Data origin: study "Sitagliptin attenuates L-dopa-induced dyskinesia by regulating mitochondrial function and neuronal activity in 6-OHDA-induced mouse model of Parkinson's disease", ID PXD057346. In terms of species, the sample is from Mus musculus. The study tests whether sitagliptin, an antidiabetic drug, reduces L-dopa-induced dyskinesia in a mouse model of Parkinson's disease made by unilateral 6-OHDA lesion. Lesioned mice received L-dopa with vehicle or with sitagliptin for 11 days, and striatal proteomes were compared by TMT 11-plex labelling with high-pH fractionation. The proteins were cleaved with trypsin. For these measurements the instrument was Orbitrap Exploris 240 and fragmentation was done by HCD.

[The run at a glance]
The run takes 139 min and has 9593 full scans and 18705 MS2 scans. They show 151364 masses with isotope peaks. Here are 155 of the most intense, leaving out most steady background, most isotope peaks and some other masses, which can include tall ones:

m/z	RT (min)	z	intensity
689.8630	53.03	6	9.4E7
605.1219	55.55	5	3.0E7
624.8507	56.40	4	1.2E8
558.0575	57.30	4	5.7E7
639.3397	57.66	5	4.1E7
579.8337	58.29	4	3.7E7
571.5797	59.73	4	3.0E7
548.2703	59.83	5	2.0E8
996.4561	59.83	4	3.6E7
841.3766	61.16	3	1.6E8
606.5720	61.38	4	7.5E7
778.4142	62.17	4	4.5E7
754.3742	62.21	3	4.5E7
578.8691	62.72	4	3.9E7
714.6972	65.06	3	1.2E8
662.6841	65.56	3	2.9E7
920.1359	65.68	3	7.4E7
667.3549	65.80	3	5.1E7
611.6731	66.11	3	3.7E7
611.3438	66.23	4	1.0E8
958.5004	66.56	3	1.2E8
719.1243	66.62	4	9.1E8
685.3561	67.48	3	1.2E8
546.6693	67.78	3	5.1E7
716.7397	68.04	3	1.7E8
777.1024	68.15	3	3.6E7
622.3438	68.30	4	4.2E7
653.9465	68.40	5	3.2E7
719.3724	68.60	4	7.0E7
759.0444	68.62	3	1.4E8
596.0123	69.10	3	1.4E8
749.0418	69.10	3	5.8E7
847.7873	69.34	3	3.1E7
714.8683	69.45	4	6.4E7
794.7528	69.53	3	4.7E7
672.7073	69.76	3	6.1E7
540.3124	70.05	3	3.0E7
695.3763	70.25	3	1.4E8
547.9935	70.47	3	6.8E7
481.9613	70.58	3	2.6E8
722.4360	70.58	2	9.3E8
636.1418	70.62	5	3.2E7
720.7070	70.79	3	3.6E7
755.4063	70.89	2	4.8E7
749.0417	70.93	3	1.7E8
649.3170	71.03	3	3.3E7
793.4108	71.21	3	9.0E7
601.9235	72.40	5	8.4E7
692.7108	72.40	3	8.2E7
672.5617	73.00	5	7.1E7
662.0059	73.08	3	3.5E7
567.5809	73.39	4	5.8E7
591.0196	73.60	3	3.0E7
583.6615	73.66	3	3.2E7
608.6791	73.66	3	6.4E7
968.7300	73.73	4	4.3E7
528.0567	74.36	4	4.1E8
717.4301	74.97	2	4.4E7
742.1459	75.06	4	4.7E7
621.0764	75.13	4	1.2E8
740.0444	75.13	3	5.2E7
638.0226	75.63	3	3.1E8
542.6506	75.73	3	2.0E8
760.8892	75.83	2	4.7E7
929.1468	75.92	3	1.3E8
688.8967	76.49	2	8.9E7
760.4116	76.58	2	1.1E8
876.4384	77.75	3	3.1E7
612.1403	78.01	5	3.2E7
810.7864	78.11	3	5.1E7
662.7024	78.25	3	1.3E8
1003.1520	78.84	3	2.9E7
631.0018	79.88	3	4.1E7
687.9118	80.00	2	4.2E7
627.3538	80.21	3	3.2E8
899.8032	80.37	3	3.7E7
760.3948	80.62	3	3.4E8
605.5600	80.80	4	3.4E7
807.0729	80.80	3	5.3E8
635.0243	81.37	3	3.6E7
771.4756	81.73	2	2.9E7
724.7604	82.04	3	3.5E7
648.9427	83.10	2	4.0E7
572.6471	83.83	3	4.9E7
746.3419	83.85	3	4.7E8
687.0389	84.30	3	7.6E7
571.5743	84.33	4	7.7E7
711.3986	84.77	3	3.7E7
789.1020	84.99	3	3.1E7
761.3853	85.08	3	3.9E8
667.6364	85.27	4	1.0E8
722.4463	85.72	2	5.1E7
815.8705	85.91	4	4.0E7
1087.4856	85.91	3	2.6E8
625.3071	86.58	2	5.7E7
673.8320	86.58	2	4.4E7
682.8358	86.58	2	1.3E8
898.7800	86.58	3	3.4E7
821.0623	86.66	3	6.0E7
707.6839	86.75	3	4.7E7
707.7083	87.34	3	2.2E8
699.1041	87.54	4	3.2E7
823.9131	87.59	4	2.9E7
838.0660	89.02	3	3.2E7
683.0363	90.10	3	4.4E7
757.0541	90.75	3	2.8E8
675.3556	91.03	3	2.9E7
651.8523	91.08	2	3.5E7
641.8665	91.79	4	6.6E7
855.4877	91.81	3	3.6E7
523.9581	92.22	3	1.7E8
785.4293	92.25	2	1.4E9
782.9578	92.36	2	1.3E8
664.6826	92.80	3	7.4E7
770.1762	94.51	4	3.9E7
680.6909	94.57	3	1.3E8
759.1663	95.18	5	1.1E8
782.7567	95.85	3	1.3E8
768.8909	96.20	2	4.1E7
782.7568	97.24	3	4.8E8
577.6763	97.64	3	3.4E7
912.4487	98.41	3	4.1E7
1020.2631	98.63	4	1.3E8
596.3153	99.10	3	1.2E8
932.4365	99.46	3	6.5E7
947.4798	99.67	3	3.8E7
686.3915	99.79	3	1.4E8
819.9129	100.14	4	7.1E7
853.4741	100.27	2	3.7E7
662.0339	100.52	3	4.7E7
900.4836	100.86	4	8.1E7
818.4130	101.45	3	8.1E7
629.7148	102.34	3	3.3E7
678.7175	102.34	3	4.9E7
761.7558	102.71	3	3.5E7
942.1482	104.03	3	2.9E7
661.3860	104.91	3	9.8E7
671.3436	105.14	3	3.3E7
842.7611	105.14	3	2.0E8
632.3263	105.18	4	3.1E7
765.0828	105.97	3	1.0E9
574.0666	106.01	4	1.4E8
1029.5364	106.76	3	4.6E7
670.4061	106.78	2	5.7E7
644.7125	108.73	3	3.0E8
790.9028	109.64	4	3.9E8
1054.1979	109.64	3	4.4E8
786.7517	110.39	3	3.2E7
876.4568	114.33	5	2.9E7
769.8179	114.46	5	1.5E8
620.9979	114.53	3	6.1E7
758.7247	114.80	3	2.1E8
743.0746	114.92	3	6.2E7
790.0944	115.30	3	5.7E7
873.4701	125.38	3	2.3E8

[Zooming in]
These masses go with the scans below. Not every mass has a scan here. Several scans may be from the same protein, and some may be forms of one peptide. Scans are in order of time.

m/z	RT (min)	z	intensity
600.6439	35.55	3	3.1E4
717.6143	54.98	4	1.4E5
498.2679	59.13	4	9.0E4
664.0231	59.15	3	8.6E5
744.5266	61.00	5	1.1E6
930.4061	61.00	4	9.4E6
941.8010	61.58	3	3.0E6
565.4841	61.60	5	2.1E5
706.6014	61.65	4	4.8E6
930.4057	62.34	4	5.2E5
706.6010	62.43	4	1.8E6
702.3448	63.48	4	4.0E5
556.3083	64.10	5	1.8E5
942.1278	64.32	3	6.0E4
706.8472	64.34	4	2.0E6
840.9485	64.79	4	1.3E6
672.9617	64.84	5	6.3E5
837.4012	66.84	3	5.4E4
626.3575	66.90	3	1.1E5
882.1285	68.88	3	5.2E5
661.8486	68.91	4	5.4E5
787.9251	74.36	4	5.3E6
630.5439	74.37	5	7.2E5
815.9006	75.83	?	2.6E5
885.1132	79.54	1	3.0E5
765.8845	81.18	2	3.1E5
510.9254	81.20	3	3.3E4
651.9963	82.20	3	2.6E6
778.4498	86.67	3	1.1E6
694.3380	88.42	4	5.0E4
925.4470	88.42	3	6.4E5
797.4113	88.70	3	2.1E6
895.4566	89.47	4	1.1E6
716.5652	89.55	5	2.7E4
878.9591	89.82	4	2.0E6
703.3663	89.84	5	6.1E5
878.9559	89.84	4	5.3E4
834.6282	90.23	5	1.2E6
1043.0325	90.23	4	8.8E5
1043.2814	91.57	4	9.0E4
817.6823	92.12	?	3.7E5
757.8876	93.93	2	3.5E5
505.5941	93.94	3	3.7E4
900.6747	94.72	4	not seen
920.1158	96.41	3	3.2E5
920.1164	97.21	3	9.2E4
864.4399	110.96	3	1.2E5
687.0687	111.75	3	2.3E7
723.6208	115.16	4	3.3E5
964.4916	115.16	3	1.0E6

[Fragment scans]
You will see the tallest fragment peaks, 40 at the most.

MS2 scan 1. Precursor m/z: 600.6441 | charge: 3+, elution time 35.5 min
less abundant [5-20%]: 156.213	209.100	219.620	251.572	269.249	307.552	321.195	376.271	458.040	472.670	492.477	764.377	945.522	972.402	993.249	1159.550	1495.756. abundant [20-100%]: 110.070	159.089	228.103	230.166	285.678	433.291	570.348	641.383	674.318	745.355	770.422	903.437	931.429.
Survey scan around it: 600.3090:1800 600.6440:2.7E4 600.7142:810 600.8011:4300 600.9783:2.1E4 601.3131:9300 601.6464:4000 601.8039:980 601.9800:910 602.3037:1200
Possible peptides:
- [TMT6plex]-ASNGDAWVEAHGK[TMT6plex] (99%)
From: Stress-70 protein, mitochondrial (Hspa9, P38647)
Assignments: 745.355 = b6+; 159.089 = imm W; 674.318 = b5+; 433.291 = y2+; 110.070 = imm H; 570.348 = y3+; 931.429 = b7+; 641.383 = y4+; 230.166 = intact tag; 770.422 = y5+; 903.437 = a7+; 285.678 = y3++; 321.195 = y4++; 1159.550 = b9+; 376.271 = y1+; 209.100 = int. AH

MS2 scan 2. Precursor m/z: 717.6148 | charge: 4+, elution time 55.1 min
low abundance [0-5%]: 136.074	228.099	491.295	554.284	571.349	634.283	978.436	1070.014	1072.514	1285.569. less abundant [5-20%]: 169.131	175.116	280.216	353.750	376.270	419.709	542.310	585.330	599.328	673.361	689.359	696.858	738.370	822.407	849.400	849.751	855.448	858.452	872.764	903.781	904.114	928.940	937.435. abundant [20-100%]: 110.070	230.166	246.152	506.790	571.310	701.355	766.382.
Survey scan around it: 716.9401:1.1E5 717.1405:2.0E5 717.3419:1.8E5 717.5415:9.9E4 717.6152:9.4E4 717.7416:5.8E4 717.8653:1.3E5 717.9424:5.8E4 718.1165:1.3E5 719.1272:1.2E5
Possible peptides:
- [TMT6plex]-K[TMT6plex]FYDANYDGK[TMT6plex]EYDPVEAR (99%)
From: Microtubule-associated protein RP/EB family member 2 (Mapre2, Q8R001)
Assignments: 571.310 = y5+; 230.166 = intact tag; 766.382 = b13+++; 506.790 = b4++; 246.152 = y2+; 599.328 = b6++; 175.116 = y1+; 738.370 = b8++; 696.858 = y10++; 542.310 = b5++; 849.400 = y7+; 554.284 = y5-NH3+; 978.436 = y8+; 136.074 = imm Y

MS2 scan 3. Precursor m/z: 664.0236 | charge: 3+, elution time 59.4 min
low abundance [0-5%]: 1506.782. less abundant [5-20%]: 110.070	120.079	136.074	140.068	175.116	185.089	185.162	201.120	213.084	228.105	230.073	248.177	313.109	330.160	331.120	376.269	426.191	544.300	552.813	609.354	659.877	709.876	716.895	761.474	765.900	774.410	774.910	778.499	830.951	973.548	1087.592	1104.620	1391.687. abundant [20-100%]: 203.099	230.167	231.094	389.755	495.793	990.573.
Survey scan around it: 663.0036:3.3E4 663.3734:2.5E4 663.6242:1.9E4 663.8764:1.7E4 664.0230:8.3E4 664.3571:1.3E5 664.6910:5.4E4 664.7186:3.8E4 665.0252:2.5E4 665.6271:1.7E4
Possible peptides:
- [TMT6plex]-MPEWIGGESELRK[TMT6plex] (90%)
From: Josephin-1 (Josd1, Q9DBJ6)
Assignments: 990.573 = y6+; 495.793 = y6++; 376.269 = y1+; 609.354 = y9++; 552.813 = y8++; 973.548 = y6-NH3+; 1104.620 = y8+; 544.300 = y8-NH3++; 1087.592 = y8-NH3+

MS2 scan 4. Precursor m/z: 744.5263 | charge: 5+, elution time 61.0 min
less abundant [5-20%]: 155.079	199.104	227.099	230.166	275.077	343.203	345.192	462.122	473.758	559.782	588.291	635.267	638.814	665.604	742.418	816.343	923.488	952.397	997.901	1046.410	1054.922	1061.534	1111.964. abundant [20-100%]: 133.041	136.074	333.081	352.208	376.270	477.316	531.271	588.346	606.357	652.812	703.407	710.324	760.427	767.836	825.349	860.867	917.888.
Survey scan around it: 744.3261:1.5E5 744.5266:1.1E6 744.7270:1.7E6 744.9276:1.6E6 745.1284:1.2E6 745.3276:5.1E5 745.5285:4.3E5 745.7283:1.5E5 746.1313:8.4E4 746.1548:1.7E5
Possible peptides:
- [TMT6plex]-DK[TMT6plex]EDDGGEDDDANC[Carbamidomethyl]NLIC[Carbamidomethyl]GDEYGPETK[TMT6plex] (99%)
From: ATP-dependent RNA helicase A (Dhx9, O70133)
Assignments: 825.349 = b11++; 477.316 = y2+; 760.427 = y5+; 703.407 = y4+; 136.074 = imm Y; 860.867 = b12++; 606.357 = y3+; 531.271 = b5++; 376.270 = y1+; 917.888 = b13++; 352.208 = y4++; 767.836 = b10++; 652.812 = b8++; 333.081 = int. C[Carbamidomethyl]GD; 710.324 = b9++; 133.041 = imm C(cam); 588.346 = y3-H2O+; 1054.922 = b15++; 473.758 = b4++; 588.291 = b7++; 462.122 = int. C[Carbamidomethyl]GDE; 230.166 = intact tag; 923.488 = y6+; 559.782 = b6++; 275.077 = int. NC[Carbamidomethyl]; 816.343 = b11-H2O++; 1046.410 = b15-NH3++; 227.099 = int. PE; 343.203 = y4-H2O++; 199.104 = int. PE-CO; 155.079 = int. GP; 1061.534 = b5+; 742.418 = y5-H2O+; 997.901 = b14++; 345.192 = b1+

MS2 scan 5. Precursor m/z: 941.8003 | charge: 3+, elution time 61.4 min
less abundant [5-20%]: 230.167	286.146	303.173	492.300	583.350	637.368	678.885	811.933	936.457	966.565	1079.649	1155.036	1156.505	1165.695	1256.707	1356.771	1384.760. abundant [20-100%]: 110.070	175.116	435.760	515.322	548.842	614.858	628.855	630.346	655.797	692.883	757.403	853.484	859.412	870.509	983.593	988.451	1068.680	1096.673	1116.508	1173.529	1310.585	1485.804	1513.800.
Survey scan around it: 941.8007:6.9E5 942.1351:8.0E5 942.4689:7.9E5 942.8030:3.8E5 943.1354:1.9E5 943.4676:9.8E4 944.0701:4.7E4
Possible peptides:
- [TMT6plex]-LREIELLC[Carbamidomethyl]QEHGQENDDLVQR (99%)
From: Microtubule-associated protein RP/EB family member 2 (Mapre2, Q8R001)
Assignments: 1173.529 = y10+; 110.070 = imm H; 515.322 = y4+; 630.346 = y5+; 175.116 = y1+; 1485.804 = a10+; 870.509 = b5+; 757.403 = b10++; 1513.800 = b10+; 1310.585 = y11+; 988.451 = y8+; 435.760 = b5++; 859.412 = y7+; 692.883 = b9++; 1096.673 = b7+; 983.593 = b6+; 628.855 = b8++; 853.484 = b5-NH3+; 1116.508 = y9+; 548.842 = b7++; 655.797 = y11++; 1068.680 = a7+; 966.565 = b6-NH3+; 1155.036 = b17++; 286.146 = y2-NH3+; 492.300 = b6++; 303.173 = y2+; 1356.771 = a9+; 230.167 = intact tag; 1156.505 = y10-NH3+; 1384.760 = b9+; 1079.649 = b7-NH3+; 1256.707 = b8+

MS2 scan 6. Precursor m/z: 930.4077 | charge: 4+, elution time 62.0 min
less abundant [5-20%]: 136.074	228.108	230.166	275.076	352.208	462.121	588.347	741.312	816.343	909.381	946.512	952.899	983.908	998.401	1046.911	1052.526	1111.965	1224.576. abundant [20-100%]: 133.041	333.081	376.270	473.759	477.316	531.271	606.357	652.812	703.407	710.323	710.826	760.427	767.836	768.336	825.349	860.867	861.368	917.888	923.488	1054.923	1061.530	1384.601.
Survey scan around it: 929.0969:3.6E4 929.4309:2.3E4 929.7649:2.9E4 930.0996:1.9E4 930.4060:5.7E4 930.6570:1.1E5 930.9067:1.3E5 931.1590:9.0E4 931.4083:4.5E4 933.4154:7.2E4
Same neutral mass as scan 4, at another charge. The peaks in common include that scan's b15++, y1+, y2+, y3+, y4+, y4++, y5+ and y6+.
Possible peptides:
- [TMT6plex]-DK[TMT6plex]EDDGGEDDDANC[Carbamidomethyl]NLIC[Carbamidomethyl]GDEYGPETK[TMT6plex] (98%)
From: ATP-dependent RNA helicase A (Dhx9, O70133)
Assignments: 760.427 = y5+; 825.349 = b11++; 703.407 = y4+; 477.316 = y2+; 1054.923 = b15++; 710.826 = b9++ M+1; 861.368 = b12++ M+1; 710.323 = b9++; 531.271 = b5++; 768.336 = b10++ M+1; 606.357 = y3+; 923.488 = y6+; 767.836 = b10++; 917.888 = b13++; 860.867 = b12++; 652.812 = b8++; 376.270 = y1+; 133.041 = imm C(cam); 1061.530 = b5+; 333.081 = int. C[Carbamidomethyl]GD; 1384.601 = y10+; 473.759 = b4++; 230.166 = intact tag; 136.074 = imm Y; 352.208 = y4++; 816.343 = b11-H2O++; 909.381 = b13-NH3++; 1224.576 = y9+; 1052.526 = y7+; 275.076 = int. NC[Carbamidomethyl]; 946.512 = b4+; 588.347 = y3-H2O+; 462.121 = int. C[Carbamidomethyl]GDE

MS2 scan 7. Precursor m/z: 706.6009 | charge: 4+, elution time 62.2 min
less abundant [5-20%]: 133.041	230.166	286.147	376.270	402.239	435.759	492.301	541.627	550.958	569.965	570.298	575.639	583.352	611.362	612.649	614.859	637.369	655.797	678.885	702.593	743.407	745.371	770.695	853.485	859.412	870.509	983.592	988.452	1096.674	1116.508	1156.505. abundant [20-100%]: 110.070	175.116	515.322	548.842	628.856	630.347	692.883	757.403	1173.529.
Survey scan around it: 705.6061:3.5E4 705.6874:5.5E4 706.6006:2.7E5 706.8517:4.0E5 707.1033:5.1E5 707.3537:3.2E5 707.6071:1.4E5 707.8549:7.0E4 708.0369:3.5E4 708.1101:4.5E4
The same neutral mass as scan 5, in a different charge state. Recurring here: that scan's y1+, y4+, y5+, y7+, y8+, y9+, y10+ and y11++.
Possible peptides:
- [TMT6plex]-LREIELLC[Carbamidomethyl]QEHGQENDDLVQR (99%)
From: Microtubule-associated protein RP/EB family member 2 (Mapre2, Q8R001)
Assignments: 110.070 = imm H; 757.403 = b10++; 1173.529 = y10+; 548.842 = b7++; 692.883 = b9++; 515.322 = y4+; 630.347 = y5+; 628.856 = b8++; 175.116 = y1+; 492.301 = b6++; 859.412 = y7+; 435.759 = b5++; 745.371 = y6+; 988.452 = y8+; 550.958 = b11+++; 1096.674 = b7+; 570.298 = b12+++ M+1; 870.509 = b5+; 983.592 = b6+; 611.362 = b3-NH3+; 612.649 = b13+++; 853.485 = b5-NH3+; 230.166 = intact tag; 133.041 = imm C(cam); 569.965 = b12+++; 655.797 = y11++; 286.147 = y2-NH3+; 1116.508 = y9+; 1156.505 = y10-NH3+; 402.239 = y3+

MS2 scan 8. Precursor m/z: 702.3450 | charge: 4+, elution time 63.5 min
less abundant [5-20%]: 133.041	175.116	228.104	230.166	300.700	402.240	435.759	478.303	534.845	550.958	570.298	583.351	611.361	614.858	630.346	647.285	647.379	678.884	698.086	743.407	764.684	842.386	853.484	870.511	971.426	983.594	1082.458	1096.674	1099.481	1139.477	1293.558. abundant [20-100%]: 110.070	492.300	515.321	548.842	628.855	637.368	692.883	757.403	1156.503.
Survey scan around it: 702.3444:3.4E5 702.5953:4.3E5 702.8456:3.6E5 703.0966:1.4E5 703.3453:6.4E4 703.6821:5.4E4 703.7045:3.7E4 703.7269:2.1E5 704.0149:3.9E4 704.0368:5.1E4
Against scan 7, the neutral mass is about 17.02 Da lighter. Shared peaks include scan 7's b8++, b9++, b10++, b11+++, y1+, y3+, y4+ and y5+. Shifted by that mass, divided by the ion's charge: that scan's y7+ to 842.386, y8+ to 971.426, y9+ to 1099.481, y10+ to 1156.503, y11++ to 647.285.
Possible peptides:
- [TMT6plex]-LREIELLC[Carbamidomethyl]QEHGQEN[Ammonia-loss]DDLVQR (70%)
From: Microtubule-associated protein RP/EB family member 2 (Mapre2, Q8R001), if the peptide is right
Assignments: 110.070 = imm H; 1156.503 = y10+; 548.842 = b7++; 757.403 = b10++; 692.883 = b9++; 515.321 = y4+; 492.300 = b6++; 628.855 = b8++; 435.759 = b5++; 971.426 = y8+; 175.116 = y1+; 133.041 = imm C(cam); 842.386 = y7+; 1096.674 = b7+; 764.684 = b17+++; 550.958 = b11+++; 611.361 = b3-NH3+; 647.285 = y11++; 1099.481 = y9+; 1293.558 = y11+; 1082.458 = y9-NH3+; 870.511 = b5+; 983.594 = b6+; 630.346 = y5+; 853.484 = b5-NH3+; 698.086 = precursor-NH3++++; 402.240 = y3+; 1139.477 = y10-NH3+; 230.166 = intact tag

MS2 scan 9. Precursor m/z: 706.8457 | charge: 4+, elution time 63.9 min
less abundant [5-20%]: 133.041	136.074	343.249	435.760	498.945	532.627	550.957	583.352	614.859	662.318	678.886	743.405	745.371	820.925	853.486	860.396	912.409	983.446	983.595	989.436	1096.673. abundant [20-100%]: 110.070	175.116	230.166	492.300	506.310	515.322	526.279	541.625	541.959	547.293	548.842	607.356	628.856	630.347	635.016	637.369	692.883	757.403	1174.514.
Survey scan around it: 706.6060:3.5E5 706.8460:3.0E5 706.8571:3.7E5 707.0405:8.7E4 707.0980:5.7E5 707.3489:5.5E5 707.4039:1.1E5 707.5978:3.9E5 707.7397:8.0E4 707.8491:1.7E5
Compared with scan 5, this peptide measures about 0.97 Da heavier. Shared peaks include that scan's b7+, b7++, b8++, b9++, b10++, y1+, y4+ and y5+. Moved by the same mass: scan 5's y7+ to 860.396, y8+ to 989.436, y10+ to 1174.514.
Possible peptides:
- [TMT6plex]-LREIELLC[Carbamidomethyl]QEHGQEN[Deamidated]DDLVQR (99%)
From: Microtubule-associated protein RP/EB family member 2 (Mapre2, Q8R001)
Assignments: 110.070 = imm H; 1174.514 = y10+; 548.842 = b7++; 757.403 = b10++; 175.116 = y1+; 692.883 = b9++; 628.856 = b8++; 515.322 = y4+; 230.166 = intact tag; 492.300 = b6++; 630.347 = y5+; 989.436 = y8+; 745.371 = y6+; 435.760 = b5++; 860.396 = y7+; 343.249 = b1+; 1096.673 = b7+; 983.595 = b6+; 133.041 = imm C(cam); 550.957 = b11+++; 853.486 = b5-NH3+

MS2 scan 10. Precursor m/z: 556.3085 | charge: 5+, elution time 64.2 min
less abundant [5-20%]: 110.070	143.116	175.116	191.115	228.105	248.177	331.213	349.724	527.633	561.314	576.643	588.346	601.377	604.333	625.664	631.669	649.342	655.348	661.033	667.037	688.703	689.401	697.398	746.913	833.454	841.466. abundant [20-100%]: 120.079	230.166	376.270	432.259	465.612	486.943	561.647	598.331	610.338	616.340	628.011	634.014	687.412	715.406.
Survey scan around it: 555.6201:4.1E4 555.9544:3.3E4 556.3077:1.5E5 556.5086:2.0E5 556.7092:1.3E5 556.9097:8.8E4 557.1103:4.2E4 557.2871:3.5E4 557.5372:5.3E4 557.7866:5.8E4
Possible peptides:
- [TMT6plex]-TTPSVVAFTADGERLVGM[Oxidation]PAK[TMT6plex]R (90%)
From: Stress-70 protein, mitochondrial (Hspa9, P38647)
Assignments: 715.406 = b5+; 616.340 = b4+; 120.079 = imm F; 598.331 = b4-H2O+; 687.412 = a5+; 432.259 = b2+; 230.166 = intact tag; 486.943 = y11+++; 588.346 = a4+; 631.669 = y15+++; 655.348 = y16+++; 175.116 = y1+; 697.398 = b5-H2O+; 331.213 = b1+

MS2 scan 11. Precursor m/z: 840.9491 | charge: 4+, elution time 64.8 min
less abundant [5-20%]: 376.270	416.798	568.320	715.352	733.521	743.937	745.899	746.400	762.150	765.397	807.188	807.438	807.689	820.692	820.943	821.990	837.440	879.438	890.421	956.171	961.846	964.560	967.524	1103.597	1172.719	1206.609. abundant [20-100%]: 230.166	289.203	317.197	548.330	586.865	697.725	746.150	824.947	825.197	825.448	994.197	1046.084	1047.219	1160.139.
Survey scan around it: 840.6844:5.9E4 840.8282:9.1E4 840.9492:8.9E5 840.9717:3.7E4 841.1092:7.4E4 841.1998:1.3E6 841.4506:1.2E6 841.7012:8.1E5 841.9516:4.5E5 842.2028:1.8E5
Possible peptides:
- [TMT6plex]-SPPGM[Oxidation]NNVLDYGLDRVTNPNEVK[TMT6plex]K[TMT6plex] (99%)
From: Regulator of G-protein signaling 9 (Rgs9, O54828)
Assignments: 825.197 = precursor-CH4SO++++ M+1; 825.448 = precursor-CH4SO++++ M+2; 824.947 = precursor-CH4SO++++; 230.166 = intact tag; 697.725 = y14+++; 317.197 = b1+; 1046.084 = y14++; 1160.139 = y16++; 586.865 = y6++; 289.203 = a1+; 548.330 = y10+++; 376.270 = y1+; 568.320 = b4+; 1206.609 = b10-CH4SO+; 1103.597 = y15++; 821.990 = y10++; 879.438 = b7-CH4SO+; 416.798 = y3++; 1172.719 = y6+; 733.521 = y2+; 715.352 = b5+; 743.937 = y9++; 964.560 = y13++; 765.397 = b6-CH4SO+

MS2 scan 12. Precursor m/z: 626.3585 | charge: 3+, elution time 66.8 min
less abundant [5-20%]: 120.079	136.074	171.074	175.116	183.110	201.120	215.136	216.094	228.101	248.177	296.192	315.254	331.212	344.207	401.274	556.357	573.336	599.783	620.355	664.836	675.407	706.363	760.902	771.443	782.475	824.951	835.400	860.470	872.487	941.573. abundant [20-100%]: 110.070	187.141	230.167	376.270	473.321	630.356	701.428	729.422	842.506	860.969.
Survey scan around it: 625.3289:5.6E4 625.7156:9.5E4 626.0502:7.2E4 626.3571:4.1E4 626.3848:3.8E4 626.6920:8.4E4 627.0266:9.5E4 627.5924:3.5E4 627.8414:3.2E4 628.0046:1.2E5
Possible peptides:
- [TMT6plex]-TIEGVIVTSQM[Oxidation]PK[TMT6plex] (99%)
From: AP-3 complex subunit mu-2 (Ap3m2, Q8R2R9)
Assignments: 729.422 = b5+; 473.321 = y2+; 230.167 = intact tag; 842.506 = b6+; 630.356 = b4+; 376.270 = y1+; 701.428 = a5+; 556.357 = y3-CH4SO+; 941.573 = b7+; 771.443 = y5-CH4SO+; 620.355 = y3+; 573.336 = b3+; 201.120 = int. VT; 331.212 = b1+; 216.094 = int. SQ; 872.487 = y6-CH4SO+; 183.110 = int. VT-H2O

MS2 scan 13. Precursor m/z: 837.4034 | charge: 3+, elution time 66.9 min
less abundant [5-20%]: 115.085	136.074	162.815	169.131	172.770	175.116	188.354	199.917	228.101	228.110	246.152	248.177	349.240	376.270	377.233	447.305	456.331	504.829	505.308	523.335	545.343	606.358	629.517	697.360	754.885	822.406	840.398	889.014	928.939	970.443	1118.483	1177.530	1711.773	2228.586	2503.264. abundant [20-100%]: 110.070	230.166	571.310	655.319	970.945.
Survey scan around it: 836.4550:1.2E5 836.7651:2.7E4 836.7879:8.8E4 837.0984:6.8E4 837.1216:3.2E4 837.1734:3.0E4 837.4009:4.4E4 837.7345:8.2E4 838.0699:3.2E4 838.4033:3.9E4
Against scan 2, this peptide measures about 357.24 Da lighter. Recurring here: that scan's y1+, y2+ and y5+.
Possible peptides:
- [TMT6plex]-FYDANYDGK[TMT6plex]EYDPVEAR (90%)
From: Microtubule-associated protein RP/EB family member 2 (Mapre2, Q8R001)
Assignments: 571.310 = y5+; 230.166 = intact tag; 655.319 = b3+; 970.945 = b12++ M+1; 246.152 = y2+; 970.443 = b12++; 175.116 = y1+; 1118.483 = b7+; 136.074 = imm Y; 377.233 = b1+; 840.398 = b5+; 349.240 = a1+

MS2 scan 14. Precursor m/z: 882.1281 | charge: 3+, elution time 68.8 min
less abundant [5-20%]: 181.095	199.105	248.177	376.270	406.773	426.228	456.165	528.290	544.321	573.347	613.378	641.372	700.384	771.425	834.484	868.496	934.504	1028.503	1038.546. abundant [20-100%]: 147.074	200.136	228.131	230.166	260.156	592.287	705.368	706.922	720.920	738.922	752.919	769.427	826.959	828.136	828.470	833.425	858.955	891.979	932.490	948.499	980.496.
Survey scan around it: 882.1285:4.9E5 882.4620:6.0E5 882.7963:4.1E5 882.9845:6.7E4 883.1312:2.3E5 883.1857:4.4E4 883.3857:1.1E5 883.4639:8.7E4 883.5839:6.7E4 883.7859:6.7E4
Possible peptides:
- [TMT6plex]-GTM[Oxidation]GLQVGASK[TMT6plex]PDENPTINLQ (90%)
From: AP-3 complex subunit mu-2 (Ap3m2, Q8R2R9)
Assignments: 147.074 = y1+; 230.166 = intact tag; 592.287 = b4+; 752.919 = b11++; 833.425 = b6+; 705.368 = b5+; 980.496 = b15++; 769.427 = b6-CH4SO+; 260.156 = y2+; 228.131 = int. VGA; 858.955 = b13++; 932.490 = b7+; 456.165 = int. PDEN; 641.372 = b5-CH4SO+; 573.347 = int. GASK[TMT6plex]; 868.496 = b7-CH4SO+; 613.378 = int. ASK[TMT6plex]P; 426.228 = int. NPTI; 528.290 = b4-CH4SO+

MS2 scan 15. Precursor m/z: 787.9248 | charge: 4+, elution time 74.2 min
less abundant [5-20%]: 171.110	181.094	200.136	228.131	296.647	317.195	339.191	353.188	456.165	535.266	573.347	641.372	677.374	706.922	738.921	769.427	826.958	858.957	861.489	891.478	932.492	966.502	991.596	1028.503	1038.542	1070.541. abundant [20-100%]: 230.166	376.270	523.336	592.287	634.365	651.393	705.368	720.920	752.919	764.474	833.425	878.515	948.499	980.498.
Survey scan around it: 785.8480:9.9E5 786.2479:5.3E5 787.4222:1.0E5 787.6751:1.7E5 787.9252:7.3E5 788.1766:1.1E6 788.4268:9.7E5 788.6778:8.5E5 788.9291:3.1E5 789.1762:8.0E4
Against scan 14, this peptide measures about 504.31 Da heavier. Shared peaks include scan 14's b4+, b5+, b6+, b7+, b11++, b13++ and b15++. Shifted by that mass: scan 14's y1+ to 651.393 (y3+ here), y2+ to 764.474 (y4+ here).
Possible peptides:
- [TMT6plex]-GTM[Oxidation]GLQVGASK[TMT6plex]PDENPTINLQFK[TMT6plex] (99%)
From: AP-3 complex subunit mu-2 (Ap3m2, Q8R2R9)
Assignments: 523.336 = y2+; 651.393 = y3+; 592.287 = b4+; 752.919 = b11++; 878.515 = y5+; 376.270 = y1+; 230.166 = intact tag; 705.368 = b5+; 833.425 = b6+; 980.498 = b15++; 764.474 = y4+; 634.365 = y3-NH3+; 769.427 = b6-CH4SO+; 456.165 = int. PDEN; 858.957 = b13++; 200.136 = int. QV-CO; 1070.541 = b17-H2O++; 228.131 = int. QV; 573.347 = int. GASK[TMT6plex]; 861.489 = y5-NH3+; 991.596 = y6+; 932.492 = b7+; 677.374 = a5+; 641.372 = b5-CH4SO+; 171.110 = int. GL; 535.266 = b3+

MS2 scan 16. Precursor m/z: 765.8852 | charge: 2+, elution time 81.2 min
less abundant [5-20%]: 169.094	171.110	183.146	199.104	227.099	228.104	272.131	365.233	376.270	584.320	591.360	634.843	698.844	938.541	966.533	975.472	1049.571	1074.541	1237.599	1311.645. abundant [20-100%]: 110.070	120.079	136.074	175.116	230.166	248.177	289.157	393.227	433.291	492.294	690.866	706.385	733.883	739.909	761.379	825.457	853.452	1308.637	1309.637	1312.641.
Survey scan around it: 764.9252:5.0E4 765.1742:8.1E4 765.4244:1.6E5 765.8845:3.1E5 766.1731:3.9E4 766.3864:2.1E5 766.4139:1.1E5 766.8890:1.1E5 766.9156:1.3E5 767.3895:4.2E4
Possible peptides:
- [TMT6plex]-YVVDFLM[Oxidation]ENR (99%)
From: Translation initiation factor eIF2B subunit gamma (Eif2b3, B1AUN2)
Assignments: 733.883 = precursor-CH4SO++; 230.166 = intact tag; 706.385 = b4+; 761.379 = y6-CH4SO+; 853.452 = b5+; 120.079 = imm F; 393.227 = b1+; 289.157 = y2+; 136.074 = imm Y; 175.116 = y1+; 492.294 = b2+; 825.457 = a5+; 1074.541 = y9-CH4SO+; 975.472 = y8-CH4SO+; 365.233 = a1+; 966.533 = b6+; 591.360 = b3+; 272.131 = y2-NH3+; 1049.571 = b7-CH4SO+; 938.541 = a6+

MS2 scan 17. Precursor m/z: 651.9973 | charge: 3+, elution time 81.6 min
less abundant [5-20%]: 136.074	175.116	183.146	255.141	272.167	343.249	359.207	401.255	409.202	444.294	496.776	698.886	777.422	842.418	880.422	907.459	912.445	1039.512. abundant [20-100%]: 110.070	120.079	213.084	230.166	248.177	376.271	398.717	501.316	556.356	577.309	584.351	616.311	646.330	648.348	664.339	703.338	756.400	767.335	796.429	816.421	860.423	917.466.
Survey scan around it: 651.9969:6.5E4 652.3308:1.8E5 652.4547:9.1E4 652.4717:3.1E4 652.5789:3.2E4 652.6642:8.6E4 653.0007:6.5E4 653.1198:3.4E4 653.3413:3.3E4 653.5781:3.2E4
Possible peptides:
- [TMT6plex]-LTGM[Oxidation]PDLTLSFM[Oxidation]NPR (99%)
From: AP-3 complex subunit mu-2 (Ap3m2, Q8R2R9)
Assignments: 648.348 = b4+; 501.316 = b3+; 230.166 = intact tag; 703.338 = y6-CH4SO+; 120.079 = imm F; 796.429 = b6-CH4SO+; 584.351 = b4-CH4SO+; 816.421 = y7-CH4SO+; 917.466 = y8-CH4SO+; 860.423 = b6+; 616.311 = y5-CH4SO+; 767.335 = y6+; 255.141 = y2-NH3+; 175.116 = y1+; 272.167 = y2+; 444.294 = b2+; 842.418 = b6-H2O+; 343.249 = b1+; 880.422 = y7+

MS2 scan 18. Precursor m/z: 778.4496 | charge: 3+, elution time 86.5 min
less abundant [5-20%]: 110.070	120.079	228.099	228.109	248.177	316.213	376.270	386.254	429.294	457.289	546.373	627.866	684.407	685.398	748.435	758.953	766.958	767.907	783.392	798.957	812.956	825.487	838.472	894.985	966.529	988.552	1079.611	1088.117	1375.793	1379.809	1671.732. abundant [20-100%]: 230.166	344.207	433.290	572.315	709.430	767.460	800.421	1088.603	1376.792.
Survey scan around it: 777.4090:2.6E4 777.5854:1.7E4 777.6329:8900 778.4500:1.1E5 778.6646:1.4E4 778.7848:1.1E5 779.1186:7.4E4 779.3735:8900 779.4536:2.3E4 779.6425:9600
Possible peptides:
- [TMT6plex]-NLDIDPK[TMT6plex]LQEYLGK[TMT6plex] (99%)
From: La-related protein 1 (Larp1, Q6ZQ58)
Assignments: 800.421 = b5+; 767.460 = y9++; 230.166 = intact tag; 572.315 = b3+; 433.290 = y2+; 709.430 = y4+; 344.207 = b1+; 838.472 = y5+; 685.398 = b4+; 376.270 = y1+; 546.373 = y3+; 1079.611 = y7+; 825.487 = int. PK[TMT6plex]LQE; 627.866 = b7++; 966.529 = y6+; 684.407 = b8++; 429.294 = a2+; 748.435 = b9++; 316.213 = a1+; 988.552 = int. PK[TMT6plex]LQEY; 457.289 = b2+; 758.953 = y9-NH3++; 812.956 = b10++; 783.392 = b5-NH3+

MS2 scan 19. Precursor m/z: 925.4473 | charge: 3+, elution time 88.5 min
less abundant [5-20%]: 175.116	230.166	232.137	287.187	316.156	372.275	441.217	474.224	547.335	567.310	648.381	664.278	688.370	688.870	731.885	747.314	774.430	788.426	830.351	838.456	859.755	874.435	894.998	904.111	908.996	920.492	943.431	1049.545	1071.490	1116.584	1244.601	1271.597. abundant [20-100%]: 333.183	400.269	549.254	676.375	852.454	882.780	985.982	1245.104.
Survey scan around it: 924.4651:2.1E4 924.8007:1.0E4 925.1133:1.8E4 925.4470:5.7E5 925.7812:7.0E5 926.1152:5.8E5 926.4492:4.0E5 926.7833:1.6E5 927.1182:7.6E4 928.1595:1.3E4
Possible peptides:
- [TMT6plex]-GIFEPFGRIESIQLM[Oxidation]M[Oxidation]DSETGR (99%)
From: RNA-binding protein 39 (Rbm39, Q8VH51)
Assignments: 549.254 = y5+; 676.375 = b4+; 852.454 = b13++; 333.183 = y3+; 400.269 = b2+; 904.111 = precursor-CH4SO+++; 547.335 = b3+; 230.166 = intact tag; 372.275 = a2+; 287.187 = b1+; 648.381 = a4+; 567.310 = b8++; 1116.584 = b8-NH3+; 731.885 = b11++; 908.996 = b14++; 175.116 = y1+; 316.156 = y3-NH3+; 688.870 = b10++ M+1; 688.370 = b10++; 747.314 = y7-CH4SO+; 664.278 = y6+; 232.137 = y2+; 788.426 = b12++; 920.492 = b6+

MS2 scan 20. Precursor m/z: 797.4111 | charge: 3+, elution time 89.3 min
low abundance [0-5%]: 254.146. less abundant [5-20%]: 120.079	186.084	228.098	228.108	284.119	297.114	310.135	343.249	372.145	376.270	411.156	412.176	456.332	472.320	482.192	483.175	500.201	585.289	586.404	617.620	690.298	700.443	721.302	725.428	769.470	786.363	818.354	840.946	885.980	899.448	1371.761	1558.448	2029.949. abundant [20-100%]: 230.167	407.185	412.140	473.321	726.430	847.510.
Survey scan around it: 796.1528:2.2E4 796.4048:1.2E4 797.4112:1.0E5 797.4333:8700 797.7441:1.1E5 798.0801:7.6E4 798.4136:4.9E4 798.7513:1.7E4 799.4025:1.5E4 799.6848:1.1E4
Possible peptides:
- QGQDAIPPPDPGEQIFNLPK[TMT6plex] (90%)
From: Microtubule-associated protein RP/EB family member 2 (Mapre2, Q8R001)
Assignments: 473.321 = y2+; 407.185 = int. PPPD; 230.167 = intact tag; 847.510 = y5+; 412.140 = b4-NH3+; 840.946 = y13++; 700.443 = y4+; 376.270 = y1+; 310.135 = int. PPD; 412.176 = int. PGEQ; 483.175 = b5-NH3+; 586.404 = y3+; 297.114 = b3-NH3+; 186.084 = b2+; 120.079 = imm F; 500.201 = b5+; 1371.761 = y10+; 372.145 = int. GQDA; 482.192 = b5-H2O+; 284.119 = int. PGE; 411.156 = b4-H2O+

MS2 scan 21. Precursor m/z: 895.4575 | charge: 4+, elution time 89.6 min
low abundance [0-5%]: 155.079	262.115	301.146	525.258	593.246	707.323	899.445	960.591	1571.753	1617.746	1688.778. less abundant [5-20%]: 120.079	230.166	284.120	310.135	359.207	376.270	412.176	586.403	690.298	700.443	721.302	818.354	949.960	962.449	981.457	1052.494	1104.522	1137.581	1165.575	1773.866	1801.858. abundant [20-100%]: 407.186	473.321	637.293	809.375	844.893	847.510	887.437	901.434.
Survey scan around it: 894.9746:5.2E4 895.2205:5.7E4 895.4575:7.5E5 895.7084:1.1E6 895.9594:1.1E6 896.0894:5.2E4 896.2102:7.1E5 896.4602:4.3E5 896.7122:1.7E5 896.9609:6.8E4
Compared with scan 20, the neutral mass is about 1188.59 Da heavier. The peaks in common include scan 20's y1+, y2+, y3+, y4+ and y5+. Moved by the same mass: scan 20's b5+ to 1688.778 (b13+ here).
Possible peptides:
- [TMT6plex]-EYDPVEARQGQDAIPPPDPGEQIFNLPK[TMT6plex] (99%)
From: Microtubule-associated protein RP/EB family member 2 (Mapre2, Q8R001)
Assignments: 473.321 = y2+; 844.893 = b13++; 809.375 = b12++; 901.434 = b14++; 637.293 = b3+; 407.186 = int. PPPD; 847.510 = y5+; 700.443 = y4+; 310.135 = int. PPD; 412.176 = int. PGEQ; 230.166 = intact tag; 376.270 = y1+; 586.403 = y3+; 1104.522 = b18++; 1801.858 = b14+; 284.120 = int. PGE; 949.960 = b15++; 120.079 = imm F; 962.449 = b6+; 1773.866 = a14+; 359.207 = b1+; 525.258 = int. PGEQI; 593.246 = int. PPDPGE; 960.591 = y6+; 262.115 = int. FN; 1617.746 = b12+; 155.079 = int. PG; 1688.778 = b13+

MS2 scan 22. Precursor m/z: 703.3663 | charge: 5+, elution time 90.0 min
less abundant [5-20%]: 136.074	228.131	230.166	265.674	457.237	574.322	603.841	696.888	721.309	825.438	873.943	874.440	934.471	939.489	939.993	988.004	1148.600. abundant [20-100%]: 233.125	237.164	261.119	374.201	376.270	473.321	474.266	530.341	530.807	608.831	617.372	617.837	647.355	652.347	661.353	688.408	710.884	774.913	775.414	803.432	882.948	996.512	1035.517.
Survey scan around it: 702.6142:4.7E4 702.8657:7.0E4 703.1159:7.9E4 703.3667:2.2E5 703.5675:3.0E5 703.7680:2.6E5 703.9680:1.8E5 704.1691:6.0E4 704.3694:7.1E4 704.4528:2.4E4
Possible peptides:
- [TMT6plex]-AK[TMT6plex]C[Carbamidomethyl]ELSSSVQTDINLPYLTMDASGPK[TMT6plex] (99%)
From: Stress-70 protein, mitochondrial (Hspa9, P38647)
Assignments: 882.948 = b12++; 473.321 = y2+; 661.353 = b8++; 652.347 = b8-H2O++; 617.372 = y4+; 710.884 = b9++; 530.341 = y3+; 376.270 = y1+; 775.414 = b10++ M+1; 261.119 = int. PY; 237.164 = y2++; 617.837 = b7++; 233.125 = int. PY-CO; 774.913 = b10++; 803.432 = y6+; 688.408 = y5+; 996.512 = b14++; 530.807 = b5++; 474.266 = b4++; 608.831 = b7-H2O++; 1035.517 = y8+; 374.201 = int. LPY; 574.322 = b6++; 874.440 = b12-NH3++; 228.131 = int. VQ; 230.166 = intact tag; 934.471 = y7+; 721.309 = int. PYLTMD; 939.993 = b13++ M+1; 265.674 = y3++; 988.004 = b14-NH3++; 873.943 = b12-H2O++; 825.438 = b11++; 939.489 = b13++; 1148.600 = y9+; 136.074 = imm Y

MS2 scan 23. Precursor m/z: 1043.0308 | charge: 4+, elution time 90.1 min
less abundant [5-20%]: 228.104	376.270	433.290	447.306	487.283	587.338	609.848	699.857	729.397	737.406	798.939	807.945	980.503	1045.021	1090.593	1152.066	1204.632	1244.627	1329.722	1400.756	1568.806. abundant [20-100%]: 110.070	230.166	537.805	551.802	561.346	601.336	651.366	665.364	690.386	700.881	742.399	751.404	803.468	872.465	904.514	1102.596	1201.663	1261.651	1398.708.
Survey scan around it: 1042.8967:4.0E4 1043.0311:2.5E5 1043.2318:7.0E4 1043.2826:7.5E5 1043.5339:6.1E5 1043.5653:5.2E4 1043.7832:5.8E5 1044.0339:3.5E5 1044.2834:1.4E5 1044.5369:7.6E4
Possible peptides:
- [TMT6plex]-K[TMT6plex]EEQEVQATLESEEVDLNAGLHGNWTLENAK[TMT6plex] (99%)
From: ATP-dependent RNA helicase A (Dhx9, O70133)
Assignments: 665.364 = b7++; 551.802 = b5++; 700.881 = b8++; 601.336 = b6++; 742.399 = b9-H2O++; 751.404 = b9++; 1261.651 = y9+; 872.465 = b11++; 904.514 = y6+; 561.346 = y3+; 110.070 = imm H; 1102.596 = b5+; 803.468 = y5+; 690.386 = y4+; 230.166 = intact tag; 1398.708 = y10+; 1201.663 = b6+; 376.270 = y1+; 699.857 = y10++; 1090.593 = y7+; 1204.632 = y8+; 807.945 = b10++; 447.306 = y2+; 798.939 = b10-H2O++; 1329.722 = b7+; 1045.021 = b14++; 980.503 = b13++; 487.283 = b4++; 1152.066 = b16++; 1400.756 = b8+; 1568.806 = y12+; 1244.627 = y9-NH3+

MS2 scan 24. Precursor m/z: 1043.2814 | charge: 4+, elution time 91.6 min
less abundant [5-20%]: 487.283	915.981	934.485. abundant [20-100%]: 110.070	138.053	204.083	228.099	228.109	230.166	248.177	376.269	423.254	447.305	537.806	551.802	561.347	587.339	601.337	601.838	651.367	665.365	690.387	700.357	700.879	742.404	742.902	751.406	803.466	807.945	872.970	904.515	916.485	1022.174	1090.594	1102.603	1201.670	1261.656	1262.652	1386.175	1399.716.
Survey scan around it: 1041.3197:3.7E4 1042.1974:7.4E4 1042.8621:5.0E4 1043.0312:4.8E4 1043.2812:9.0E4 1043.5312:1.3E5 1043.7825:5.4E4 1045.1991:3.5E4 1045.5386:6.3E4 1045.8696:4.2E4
Compared with scan 23, the neutral mass is about 1.00 Da heavier. Shared peaks include scan 23's b10++, y1+, y2+, y3+, y4+, y5+, y6+ and y7+. Shifted by that mass, divided by the ion's charge: that scan's y9+ to 1262.652, y10++ to 700.357.
Possible peptides:
- [TMT6plex]-K[TMT6plex]EEQEVQATLESEEVDLNAGLHGN[Deamidated]WTLENAK[TMT6plex] (75%)
- [TMT6plex]-K[TMT6plex]EEQEVQATLESEEVDLNAGLHGNWTLENAK[TMT6plex] selected as M+1 (10%)
Either deamidation, or the instrument picked a heavier isotope.
From: ATP-dependent RNA helicase A (Dhx9, O70133)
Assignments for the first candidate: 665.365 = b7++; 551.802 = b5++; 230.166 = intact tag; 376.269 = y1+; 742.902 = b9-NH3++; 700.879 = b8++; 751.406 = b9++; 110.070 = imm H; 601.838 = b6++ M+1; 601.337 = b6++; 1262.652 = y9+; 904.515 = y6+; 1102.603 = b5+; 1201.670 = b6+; 700.357 = y10++; 561.347 = y3+; 916.485 = b12++ M+1; 690.387 = y4+; 447.305 = y2+; 807.945 = b10++; 423.254 = b3++; 1090.594 = y7+; 803.466 = y5+; 742.404 = b9-H2O++; 487.283 = b4++; 915.981 = b12++; 934.485 = y15++

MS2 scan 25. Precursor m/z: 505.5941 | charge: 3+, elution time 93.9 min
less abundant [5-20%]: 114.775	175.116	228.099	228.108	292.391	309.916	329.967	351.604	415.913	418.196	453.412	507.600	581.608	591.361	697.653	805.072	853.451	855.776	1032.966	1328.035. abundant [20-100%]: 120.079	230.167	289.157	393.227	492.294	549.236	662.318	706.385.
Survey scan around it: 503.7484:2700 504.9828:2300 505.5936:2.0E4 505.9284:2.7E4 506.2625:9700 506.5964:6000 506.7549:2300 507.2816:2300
Against scan 16, this peptide measures about 16.00 Da lighter. The peaks in common include that scan's b1+, b2+, b3+, b4+, b5+, y1+ and y2+.
Possible peptides:
- [TMT6plex]-YVVDFLMENR (99%)
From: Translation initiation factor eIF2B subunit gamma (Eif2b3, B1AUN2)
Assignments: 706.385 = b4+; 120.079 = imm F; 492.294 = b2+; 549.236 = y4+; 393.227 = b1+; 662.318 = y5+; 230.167 = intact tag; 289.157 = y2+; 175.116 = y1+; 591.361 = b3+; 418.196 = y3+; 853.451 = b5+

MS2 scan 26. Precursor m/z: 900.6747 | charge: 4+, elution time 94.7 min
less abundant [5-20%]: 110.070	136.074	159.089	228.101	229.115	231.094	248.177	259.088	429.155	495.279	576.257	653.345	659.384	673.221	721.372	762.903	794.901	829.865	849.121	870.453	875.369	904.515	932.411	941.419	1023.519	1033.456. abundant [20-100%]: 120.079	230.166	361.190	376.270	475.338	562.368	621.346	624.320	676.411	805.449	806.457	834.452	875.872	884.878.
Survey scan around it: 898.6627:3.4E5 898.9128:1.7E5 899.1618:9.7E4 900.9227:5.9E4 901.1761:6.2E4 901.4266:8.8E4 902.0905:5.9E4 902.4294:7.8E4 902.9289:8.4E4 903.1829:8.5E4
Possible peptides:
- [TMT6plex]-HGAEPLPSEDEN[Deamidated]C[Carbamidomethyl]TLVEVTEEEVENSVK[TMT6plex] (65%)
- [TMT6plex]-HGAEPLPSEDENC[Carbamidomethyl]TLVEVTEEEVENSVK[TMT6plex] selected as M+1 (5%)
Either deamidation, or the instrument picked a heavier isotope.
From: Calcium/calmodulin-dependent protein kinase kinase 2 (Camkk2, Q8C078), if the peptide is right
Assignments for the first candidate: 834.452 = b6+; 376.270 = y1+; 624.320 = b4+; 230.166 = intact tag; 806.457 = a6+; 475.338 = y2+; 361.190 = b5++; 676.411 = y4+; 562.368 = y3+; 805.449 = y5+; 875.872 = b14-H2O++ M+1; 259.088 = int. EE; 904.515 = y6+; 721.372 = b5+; 673.221 = int. PSEDEN[Deamidated]; 932.411 = b15-NH3++; 875.369 = b14-H2O++; 231.094 = int. TE; 429.155 = int. PSED; 229.115 = int. VE; 110.070 = imm H; 659.384 = y4-NH3+; 495.279 = b3+

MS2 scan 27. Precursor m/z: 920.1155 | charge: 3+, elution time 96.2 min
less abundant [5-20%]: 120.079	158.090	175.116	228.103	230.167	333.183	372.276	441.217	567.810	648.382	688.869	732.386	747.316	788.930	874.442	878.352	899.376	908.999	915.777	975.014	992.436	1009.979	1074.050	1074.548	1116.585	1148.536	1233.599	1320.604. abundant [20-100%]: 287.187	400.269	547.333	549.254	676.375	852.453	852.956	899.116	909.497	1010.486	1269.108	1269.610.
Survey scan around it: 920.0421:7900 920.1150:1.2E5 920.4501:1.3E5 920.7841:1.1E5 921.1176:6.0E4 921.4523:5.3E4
Compared with scan 19, the neutral mass is about 16.00 Da lighter. Shared peaks include that scan's b2+, b3+, b4+, b13++, b14++, y1+, y3+ and y5+.
Possible peptides:
- [TMT6plex]-GIFEPFGRIESIQLM[Oxidation]MDSETGR (55%)
- [TMT6plex]-GIFEPFGRIESIQLMM[Oxidation]DSETGR (35%)
These differ only in where the modification sits.
From: RNA-binding protein 39 (Rbm39, Q8VH51)
Assignments for the first candidate: 549.254 = y5+; 676.375 = b4+; 852.956 = b13++ M+1; 547.333 = b3+; 852.453 = b13++; 400.269 = b2+; 909.497 = b14++ M+1; 287.187 = b1+; 175.116 = y1+; 908.999 = b14++; 333.183 = y3+; 230.167 = intact tag; 372.276 = a2+; 878.352 = y8-CH4SO+; 1116.585 = b8-NH3+; 648.382 = a4+; 120.079 = imm F; 158.090 = y1-NH3+

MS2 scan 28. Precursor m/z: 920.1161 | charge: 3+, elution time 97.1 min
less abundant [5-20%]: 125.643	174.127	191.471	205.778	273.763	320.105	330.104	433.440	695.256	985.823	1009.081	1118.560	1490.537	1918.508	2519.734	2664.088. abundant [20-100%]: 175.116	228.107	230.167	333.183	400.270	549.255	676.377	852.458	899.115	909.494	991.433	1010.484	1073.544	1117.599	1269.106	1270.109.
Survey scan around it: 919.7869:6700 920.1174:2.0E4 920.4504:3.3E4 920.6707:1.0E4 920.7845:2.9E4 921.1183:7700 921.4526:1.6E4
Against scan 19, this peptide measures about 15.99 Da lighter. Recurring here: scan 19's b2+, b4+, b13++, y1+, y3+ and y5+.
Possible peptides:
- [TMT6plex]-GIFEPFGRIESIQLM[Oxidation]MDSETGR (55%)
- [TMT6plex]-GIFEPFGRIESIQLMM[Oxidation]DSETGR (35%)
These differ only in where the modification sits.
From: RNA-binding protein 39 (Rbm39, Q8VH51)
Assignments for the first candidate: 549.255 = y5+; 676.377 = b4+; 852.458 = b13++; 333.183 = y3+; 400.270 = b2+; 991.433 = y9-CH4SO+; 175.116 = y1+; 230.167 = intact tag

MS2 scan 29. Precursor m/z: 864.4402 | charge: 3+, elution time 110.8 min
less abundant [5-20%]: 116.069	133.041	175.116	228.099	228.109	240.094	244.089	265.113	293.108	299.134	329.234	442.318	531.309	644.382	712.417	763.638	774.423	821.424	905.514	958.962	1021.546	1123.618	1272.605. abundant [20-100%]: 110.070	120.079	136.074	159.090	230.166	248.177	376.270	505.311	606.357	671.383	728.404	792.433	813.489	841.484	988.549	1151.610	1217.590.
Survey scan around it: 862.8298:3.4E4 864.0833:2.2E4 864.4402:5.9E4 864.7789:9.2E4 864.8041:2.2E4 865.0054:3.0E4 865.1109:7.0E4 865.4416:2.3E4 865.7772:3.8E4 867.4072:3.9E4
Possible peptides:
- [TMT6plex]-VINDGLFYYEQDLWTEK[TMT6plex] (99%)
From: La-related protein 1 (Larp1, Q6ZQ58)
Assignments: 120.079 = imm F; 136.074 = imm Y; 841.484 = b6+; 606.357 = y3+; 376.270 = y1+; 230.166 = intact tag; 988.549 = b7+; 792.433 = y4+; 505.311 = y2+; 159.090 = imm W; 728.404 = b5+; 1151.610 = b8+; 671.383 = b4+; 813.489 = a6+; 244.089 = int. QD; 293.108 = int. YE; 442.318 = b2+; 905.514 = y5+; 329.234 = b1+; 1123.618 = a8+; 774.423 = y4-H2O+; 265.113 = int. YE-CO

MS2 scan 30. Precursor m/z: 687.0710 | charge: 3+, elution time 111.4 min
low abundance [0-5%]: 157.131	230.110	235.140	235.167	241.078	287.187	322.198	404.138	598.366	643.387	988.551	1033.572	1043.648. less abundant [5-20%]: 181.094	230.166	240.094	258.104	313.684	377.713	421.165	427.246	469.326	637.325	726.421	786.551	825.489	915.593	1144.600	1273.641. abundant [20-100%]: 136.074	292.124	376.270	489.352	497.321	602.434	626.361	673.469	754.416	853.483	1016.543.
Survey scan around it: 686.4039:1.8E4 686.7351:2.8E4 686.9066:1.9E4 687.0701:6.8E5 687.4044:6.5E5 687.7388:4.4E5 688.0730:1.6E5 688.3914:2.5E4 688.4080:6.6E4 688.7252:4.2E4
Possible peptides:
- [TMT6plex]-GPIEQVYQEIAILK[TMT6plex] (99%)
From: Calcium/calmodulin-dependent protein kinase kinase 2 (Camkk2, Q8C078)
Assignments: 754.416 = b5+; 853.483 = b6+; 489.352 = y2+; 136.074 = imm Y; 376.270 = y1+; 673.469 = y4+; 626.361 = b4+; 602.434 = y3+; 497.321 = b3+; 1016.543 = b7+; 292.124 = int. YQ; 258.104 = int. EQ; 825.489 = a6+; 230.166 = intact tag; 786.551 = y5+; 1273.641 = b9+; 427.246 = int. EIAI; 726.421 = a5+; 1144.600 = b8+; 421.165 = int. YQE; 240.094 = int. EQ-H2O; 915.593 = y6+; 469.326 = a3+; 598.366 = a4+; 988.551 = a7+; 230.110 = int. EQ-CO; 1043.648 = y7+; 287.187 = b1+

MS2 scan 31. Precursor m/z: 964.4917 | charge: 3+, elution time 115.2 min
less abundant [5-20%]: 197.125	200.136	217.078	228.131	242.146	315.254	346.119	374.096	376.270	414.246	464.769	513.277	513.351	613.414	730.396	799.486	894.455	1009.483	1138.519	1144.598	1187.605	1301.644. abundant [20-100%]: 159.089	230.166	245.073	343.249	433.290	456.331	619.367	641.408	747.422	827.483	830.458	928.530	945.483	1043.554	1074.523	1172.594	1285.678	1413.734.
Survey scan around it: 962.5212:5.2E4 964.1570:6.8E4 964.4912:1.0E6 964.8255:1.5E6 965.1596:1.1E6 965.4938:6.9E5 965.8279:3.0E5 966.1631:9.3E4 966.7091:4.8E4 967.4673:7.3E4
Possible peptides:
- [TMT6plex]-LIGQWTDELQLNIEDM[Oxidation]QWGK[TMT6plex] (99%)
From: Metabotropic glutamate receptor 7 (Grm7, Q68ED2)
Assignments: 641.408 = b4+; 1172.594 = b8+; 433.290 = y2+; 619.367 = y3+; 1043.554 = b7+; 827.483 = b5+; 1074.523 = y7-CH4SO+; 159.089 = imm W; 928.530 = b6+; 456.331 = b2+; 1285.678 = b9+; 230.166 = intact tag; 945.483 = y6-CH4SO+; 343.249 = b1+; 1413.734 = b10+; 747.422 = y4+; 245.073 = int. DE; 830.458 = y5-CH4SO+; 376.270 = y1+; 513.351 = b3+; 730.396 = y4-NH3+; 799.486 = a5+; 1138.519 = y7+; 613.414 = a4+; 228.131 = int. LN; 1144.598 = a8+; 1301.644 = y9-CH4SO+; 346.119 = int. TDE; 242.146 = int. LQ; 200.136 = int. LN-CO; 217.078 = int. TD; 1187.605 = y8-CH4SO+; 1009.483 = y6+; 315.254 = a1+; 894.455 = y5+

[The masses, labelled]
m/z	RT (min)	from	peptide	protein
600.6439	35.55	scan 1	[TMT6plex]-ASNGDAWVEAHGK[TMT6plex]	Hspa9
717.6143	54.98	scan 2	[TMT6plex]-K[TMT6plex]FYDANYDGK[TMT6plex]EYDPVEAR	Mapre2
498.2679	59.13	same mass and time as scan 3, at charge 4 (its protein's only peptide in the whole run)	[TMT6plex]-MPEWIGGESELRK[TMT6plex]	Josd1 (rests on one peptide)
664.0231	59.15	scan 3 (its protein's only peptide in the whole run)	[TMT6plex]-MPEWIGGESELRK[TMT6plex]	Josd1 (rests on one peptide)
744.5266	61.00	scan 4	[TMT6plex]-DK[TMT6plex]EDDGGEDDDANC[Carbamidomethyl]NLIC[Carbamidomethyl]GDEYGPETK[TMT6plex]	Dhx9
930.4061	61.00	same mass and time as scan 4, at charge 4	[TMT6plex]-DK[TMT6plex]EDDGGEDDDANC[Carbamidomethyl]NLIC[Carbamidomethyl]GDEYGPETK[TMT6plex]	Dhx9
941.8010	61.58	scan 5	[TMT6plex]-LREIELLC[Carbamidomethyl]QEHGQENDDLVQR	Mapre2
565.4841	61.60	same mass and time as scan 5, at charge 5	[TMT6plex]-LREIELLC[Carbamidomethyl]QEHGQENDDLVQR	Mapre2
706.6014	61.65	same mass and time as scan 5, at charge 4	[TMT6plex]-LREIELLC[Carbamidomethyl]QEHGQENDDLVQR	Mapre2
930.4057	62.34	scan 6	[TMT6plex]-DK[TMT6plex]EDDGGEDDDANC[Carbamidomethyl]NLIC[Carbamidomethyl]GDEYGPETK[TMT6plex]	Dhx9
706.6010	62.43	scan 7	[TMT6plex]-LREIELLC[Carbamidomethyl]QEHGQENDDLVQR	Mapre2
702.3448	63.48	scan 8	[TMT6plex]-LREIELLC[Carbamidomethyl]QEHGQEN[Ammonia-loss]DDLVQR (uncertain)	Mapre2, if the peptide is right
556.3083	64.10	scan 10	[TMT6plex]-TTPSVVAFTADGERLVGM[Oxidation]PAK[TMT6plex]R	Hspa9
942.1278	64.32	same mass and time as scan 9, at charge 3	[TMT6plex]-LREIELLC[Carbamidomethyl]QEHGQEN[Deamidated]DDLVQR	Mapre2
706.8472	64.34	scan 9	[TMT6plex]-LREIELLC[Carbamidomethyl]QEHGQEN[Deamidated]DDLVQR	Mapre2
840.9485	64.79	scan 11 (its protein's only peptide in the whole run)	[TMT6plex]-SPPGM[Oxidation]NNVLDYGLDRVTNPNEVK[TMT6plex]K[TMT6plex]	Rgs9 (rests on one peptide)
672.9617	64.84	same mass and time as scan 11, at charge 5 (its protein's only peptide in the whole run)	[TMT6plex]-SPPGM[Oxidation]NNVLDYGLDRVTNPNEVK[TMT6plex]K[TMT6plex]	Rgs9 (rests on one peptide)
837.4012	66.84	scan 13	[TMT6plex]-FYDANYDGK[TMT6plex]EYDPVEAR	Mapre2
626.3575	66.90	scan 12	[TMT6plex]-TIEGVIVTSQM[Oxidation]PK[TMT6plex]	Ap3m2
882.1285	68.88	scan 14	[TMT6plex]-GTM[Oxidation]GLQVGASK[TMT6plex]PDENPTINLQ	Ap3m2
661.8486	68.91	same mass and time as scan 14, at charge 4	[TMT6plex]-GTM[Oxidation]GLQVGASK[TMT6plex]PDENPTINLQ	Ap3m2
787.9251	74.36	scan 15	[TMT6plex]-GTM[Oxidation]GLQVGASK[TMT6plex]PDENPTINLQFK[TMT6plex]	Ap3m2
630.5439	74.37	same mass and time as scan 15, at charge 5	[TMT6plex]-GTM[Oxidation]GLQVGASK[TMT6plex]PDENPTINLQFK[TMT6plex]	Ap3m2
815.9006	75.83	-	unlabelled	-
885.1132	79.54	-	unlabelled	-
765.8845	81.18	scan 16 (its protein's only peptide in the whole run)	[TMT6plex]-YVVDFLM[Oxidation]ENR	Eif2b3 (rests on one peptide)
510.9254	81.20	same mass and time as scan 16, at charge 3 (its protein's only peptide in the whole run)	[TMT6plex]-YVVDFLM[Oxidation]ENR	Eif2b3 (rests on one peptide)
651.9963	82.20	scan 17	[TMT6plex]-LTGM[Oxidation]PDLTLSFM[Oxidation]NPR	Ap3m2
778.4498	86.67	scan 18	[TMT6plex]-NLDIDPK[TMT6plex]LQEYLGK[TMT6plex]	Larp1
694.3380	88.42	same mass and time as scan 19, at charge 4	[TMT6plex]-GIFEPFGRIESIQLM[Oxidation]M[Oxidation]DSETGR	Rbm39
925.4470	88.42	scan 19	[TMT6plex]-GIFEPFGRIESIQLM[Oxidation]M[Oxidation]DSETGR	Rbm39
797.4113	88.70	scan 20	QGQDAIPPPDPGEQIFNLPK[TMT6plex]	Mapre2
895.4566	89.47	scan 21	[TMT6plex]-EYDPVEARQGQDAIPPPDPGEQIFNLPK[TMT6plex]	Mapre2
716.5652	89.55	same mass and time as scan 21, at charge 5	[TMT6plex]-EYDPVEARQGQDAIPPPDPGEQIFNLPK[TMT6plex]	Mapre2
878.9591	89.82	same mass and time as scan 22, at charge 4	[TMT6plex]-AK[TMT6plex]C[Carbamidomethyl]ELSSSVQTDINLPYLTMDASGPK[TMT6plex]	Hspa9
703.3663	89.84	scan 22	[TMT6plex]-AK[TMT6plex]C[Carbamidomethyl]ELSSSVQTDINLPYLTMDASGPK[TMT6plex]	Hspa9
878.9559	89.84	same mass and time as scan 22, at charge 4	[TMT6plex]-AK[TMT6plex]C[Carbamidomethyl]ELSSSVQTDINLPYLTMDASGPK[TMT6plex]	Hspa9
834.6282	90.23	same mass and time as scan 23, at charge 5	[TMT6plex]-K[TMT6plex]EEQEVQATLESEEVDLNAGLHGNWTLENAK[TMT6plex]	Dhx9
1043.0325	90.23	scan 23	[TMT6plex]-K[TMT6plex]EEQEVQATLESEEVDLNAGLHGNWTLENAK[TMT6plex]	Dhx9
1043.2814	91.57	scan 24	[TMT6plex]-K[TMT6plex]EEQEVQATLESEEVDLNAGLHGN[Deamidated]WTLENAK[TMT6plex] (uncertain)	Dhx9
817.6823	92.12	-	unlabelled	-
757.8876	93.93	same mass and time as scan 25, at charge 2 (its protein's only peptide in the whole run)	[TMT6plex]-YVVDFLMENR	Eif2b3 (rests on one peptide)
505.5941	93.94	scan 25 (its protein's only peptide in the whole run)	[TMT6plex]-YVVDFLMENR	Eif2b3 (rests on one peptide)
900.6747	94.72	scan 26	[TMT6plex]-HGAEPLPSEDEN[Deamidated]C[Carbamidomethyl]TLVEVTEEEVENSVK[TMT6plex] (uncertain)	Camkk2, if the peptide is right
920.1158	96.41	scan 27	[TMT6plex]-GIFEPFGRIESIQLM[Oxidation]MDSETGR (site uncertain)	Rbm39
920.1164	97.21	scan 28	[TMT6plex]-GIFEPFGRIESIQLM[Oxidation]MDSETGR (site uncertain)	Rbm39
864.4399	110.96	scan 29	[TMT6plex]-VINDGLFYYEQDLWTEK[TMT6plex]	Larp1
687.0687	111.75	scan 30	[TMT6plex]-GPIEQVYQEIAILK[TMT6plex]	Camkk2
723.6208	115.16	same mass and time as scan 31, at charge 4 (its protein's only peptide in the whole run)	[TMT6plex]-LIGQWTDELQLNIEDM[Oxidation]QWGK[TMT6plex]	Grm7 (rests on one peptide)
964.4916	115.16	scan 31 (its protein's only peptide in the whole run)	[TMT6plex]-LIGQWTDELQLNIEDM[Oxidation]QWGK[TMT6plex]	Grm7 (rests on one peptide)

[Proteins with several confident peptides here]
- Scans 1, 10 and 22: 3 peptides of Stress-70 protein, mitochondrial (Hspa9, P38647). These scans cover residues 86-107, 147-159 and 315-340 of its 679 residues.
- Scans 2, 5, 7, 9, 13, 20 and 21: 5 peptides of Microtubule-associated protein RP/EB family member 2 (Mapre2, Q8R001). These scans cover residues 155-192 and 271-291 of its 326 residues. Scan 8 may belong here too.
- Scans 4, 6, 23 and 24: 2 peptides of ATP-dependent RNA helicase A (Dhx9, O70133). These scans cover residues 154-184 and 597-623 of its 1380 residues.
- Scans 12, 14, 15 and 17: 4 peptides of AP-3 complex subunit mu-2 (Ap3m2, Q8R2R9). These scans cover residues 212-226, 304-316 and 356-378 of its 418 residues.
- Scans 18 and 29: 2 peptides of La-related protein 1 (Larp1, Q6ZQ58). These scans cover residues 655-671 and 981-994 of its 1072 residues.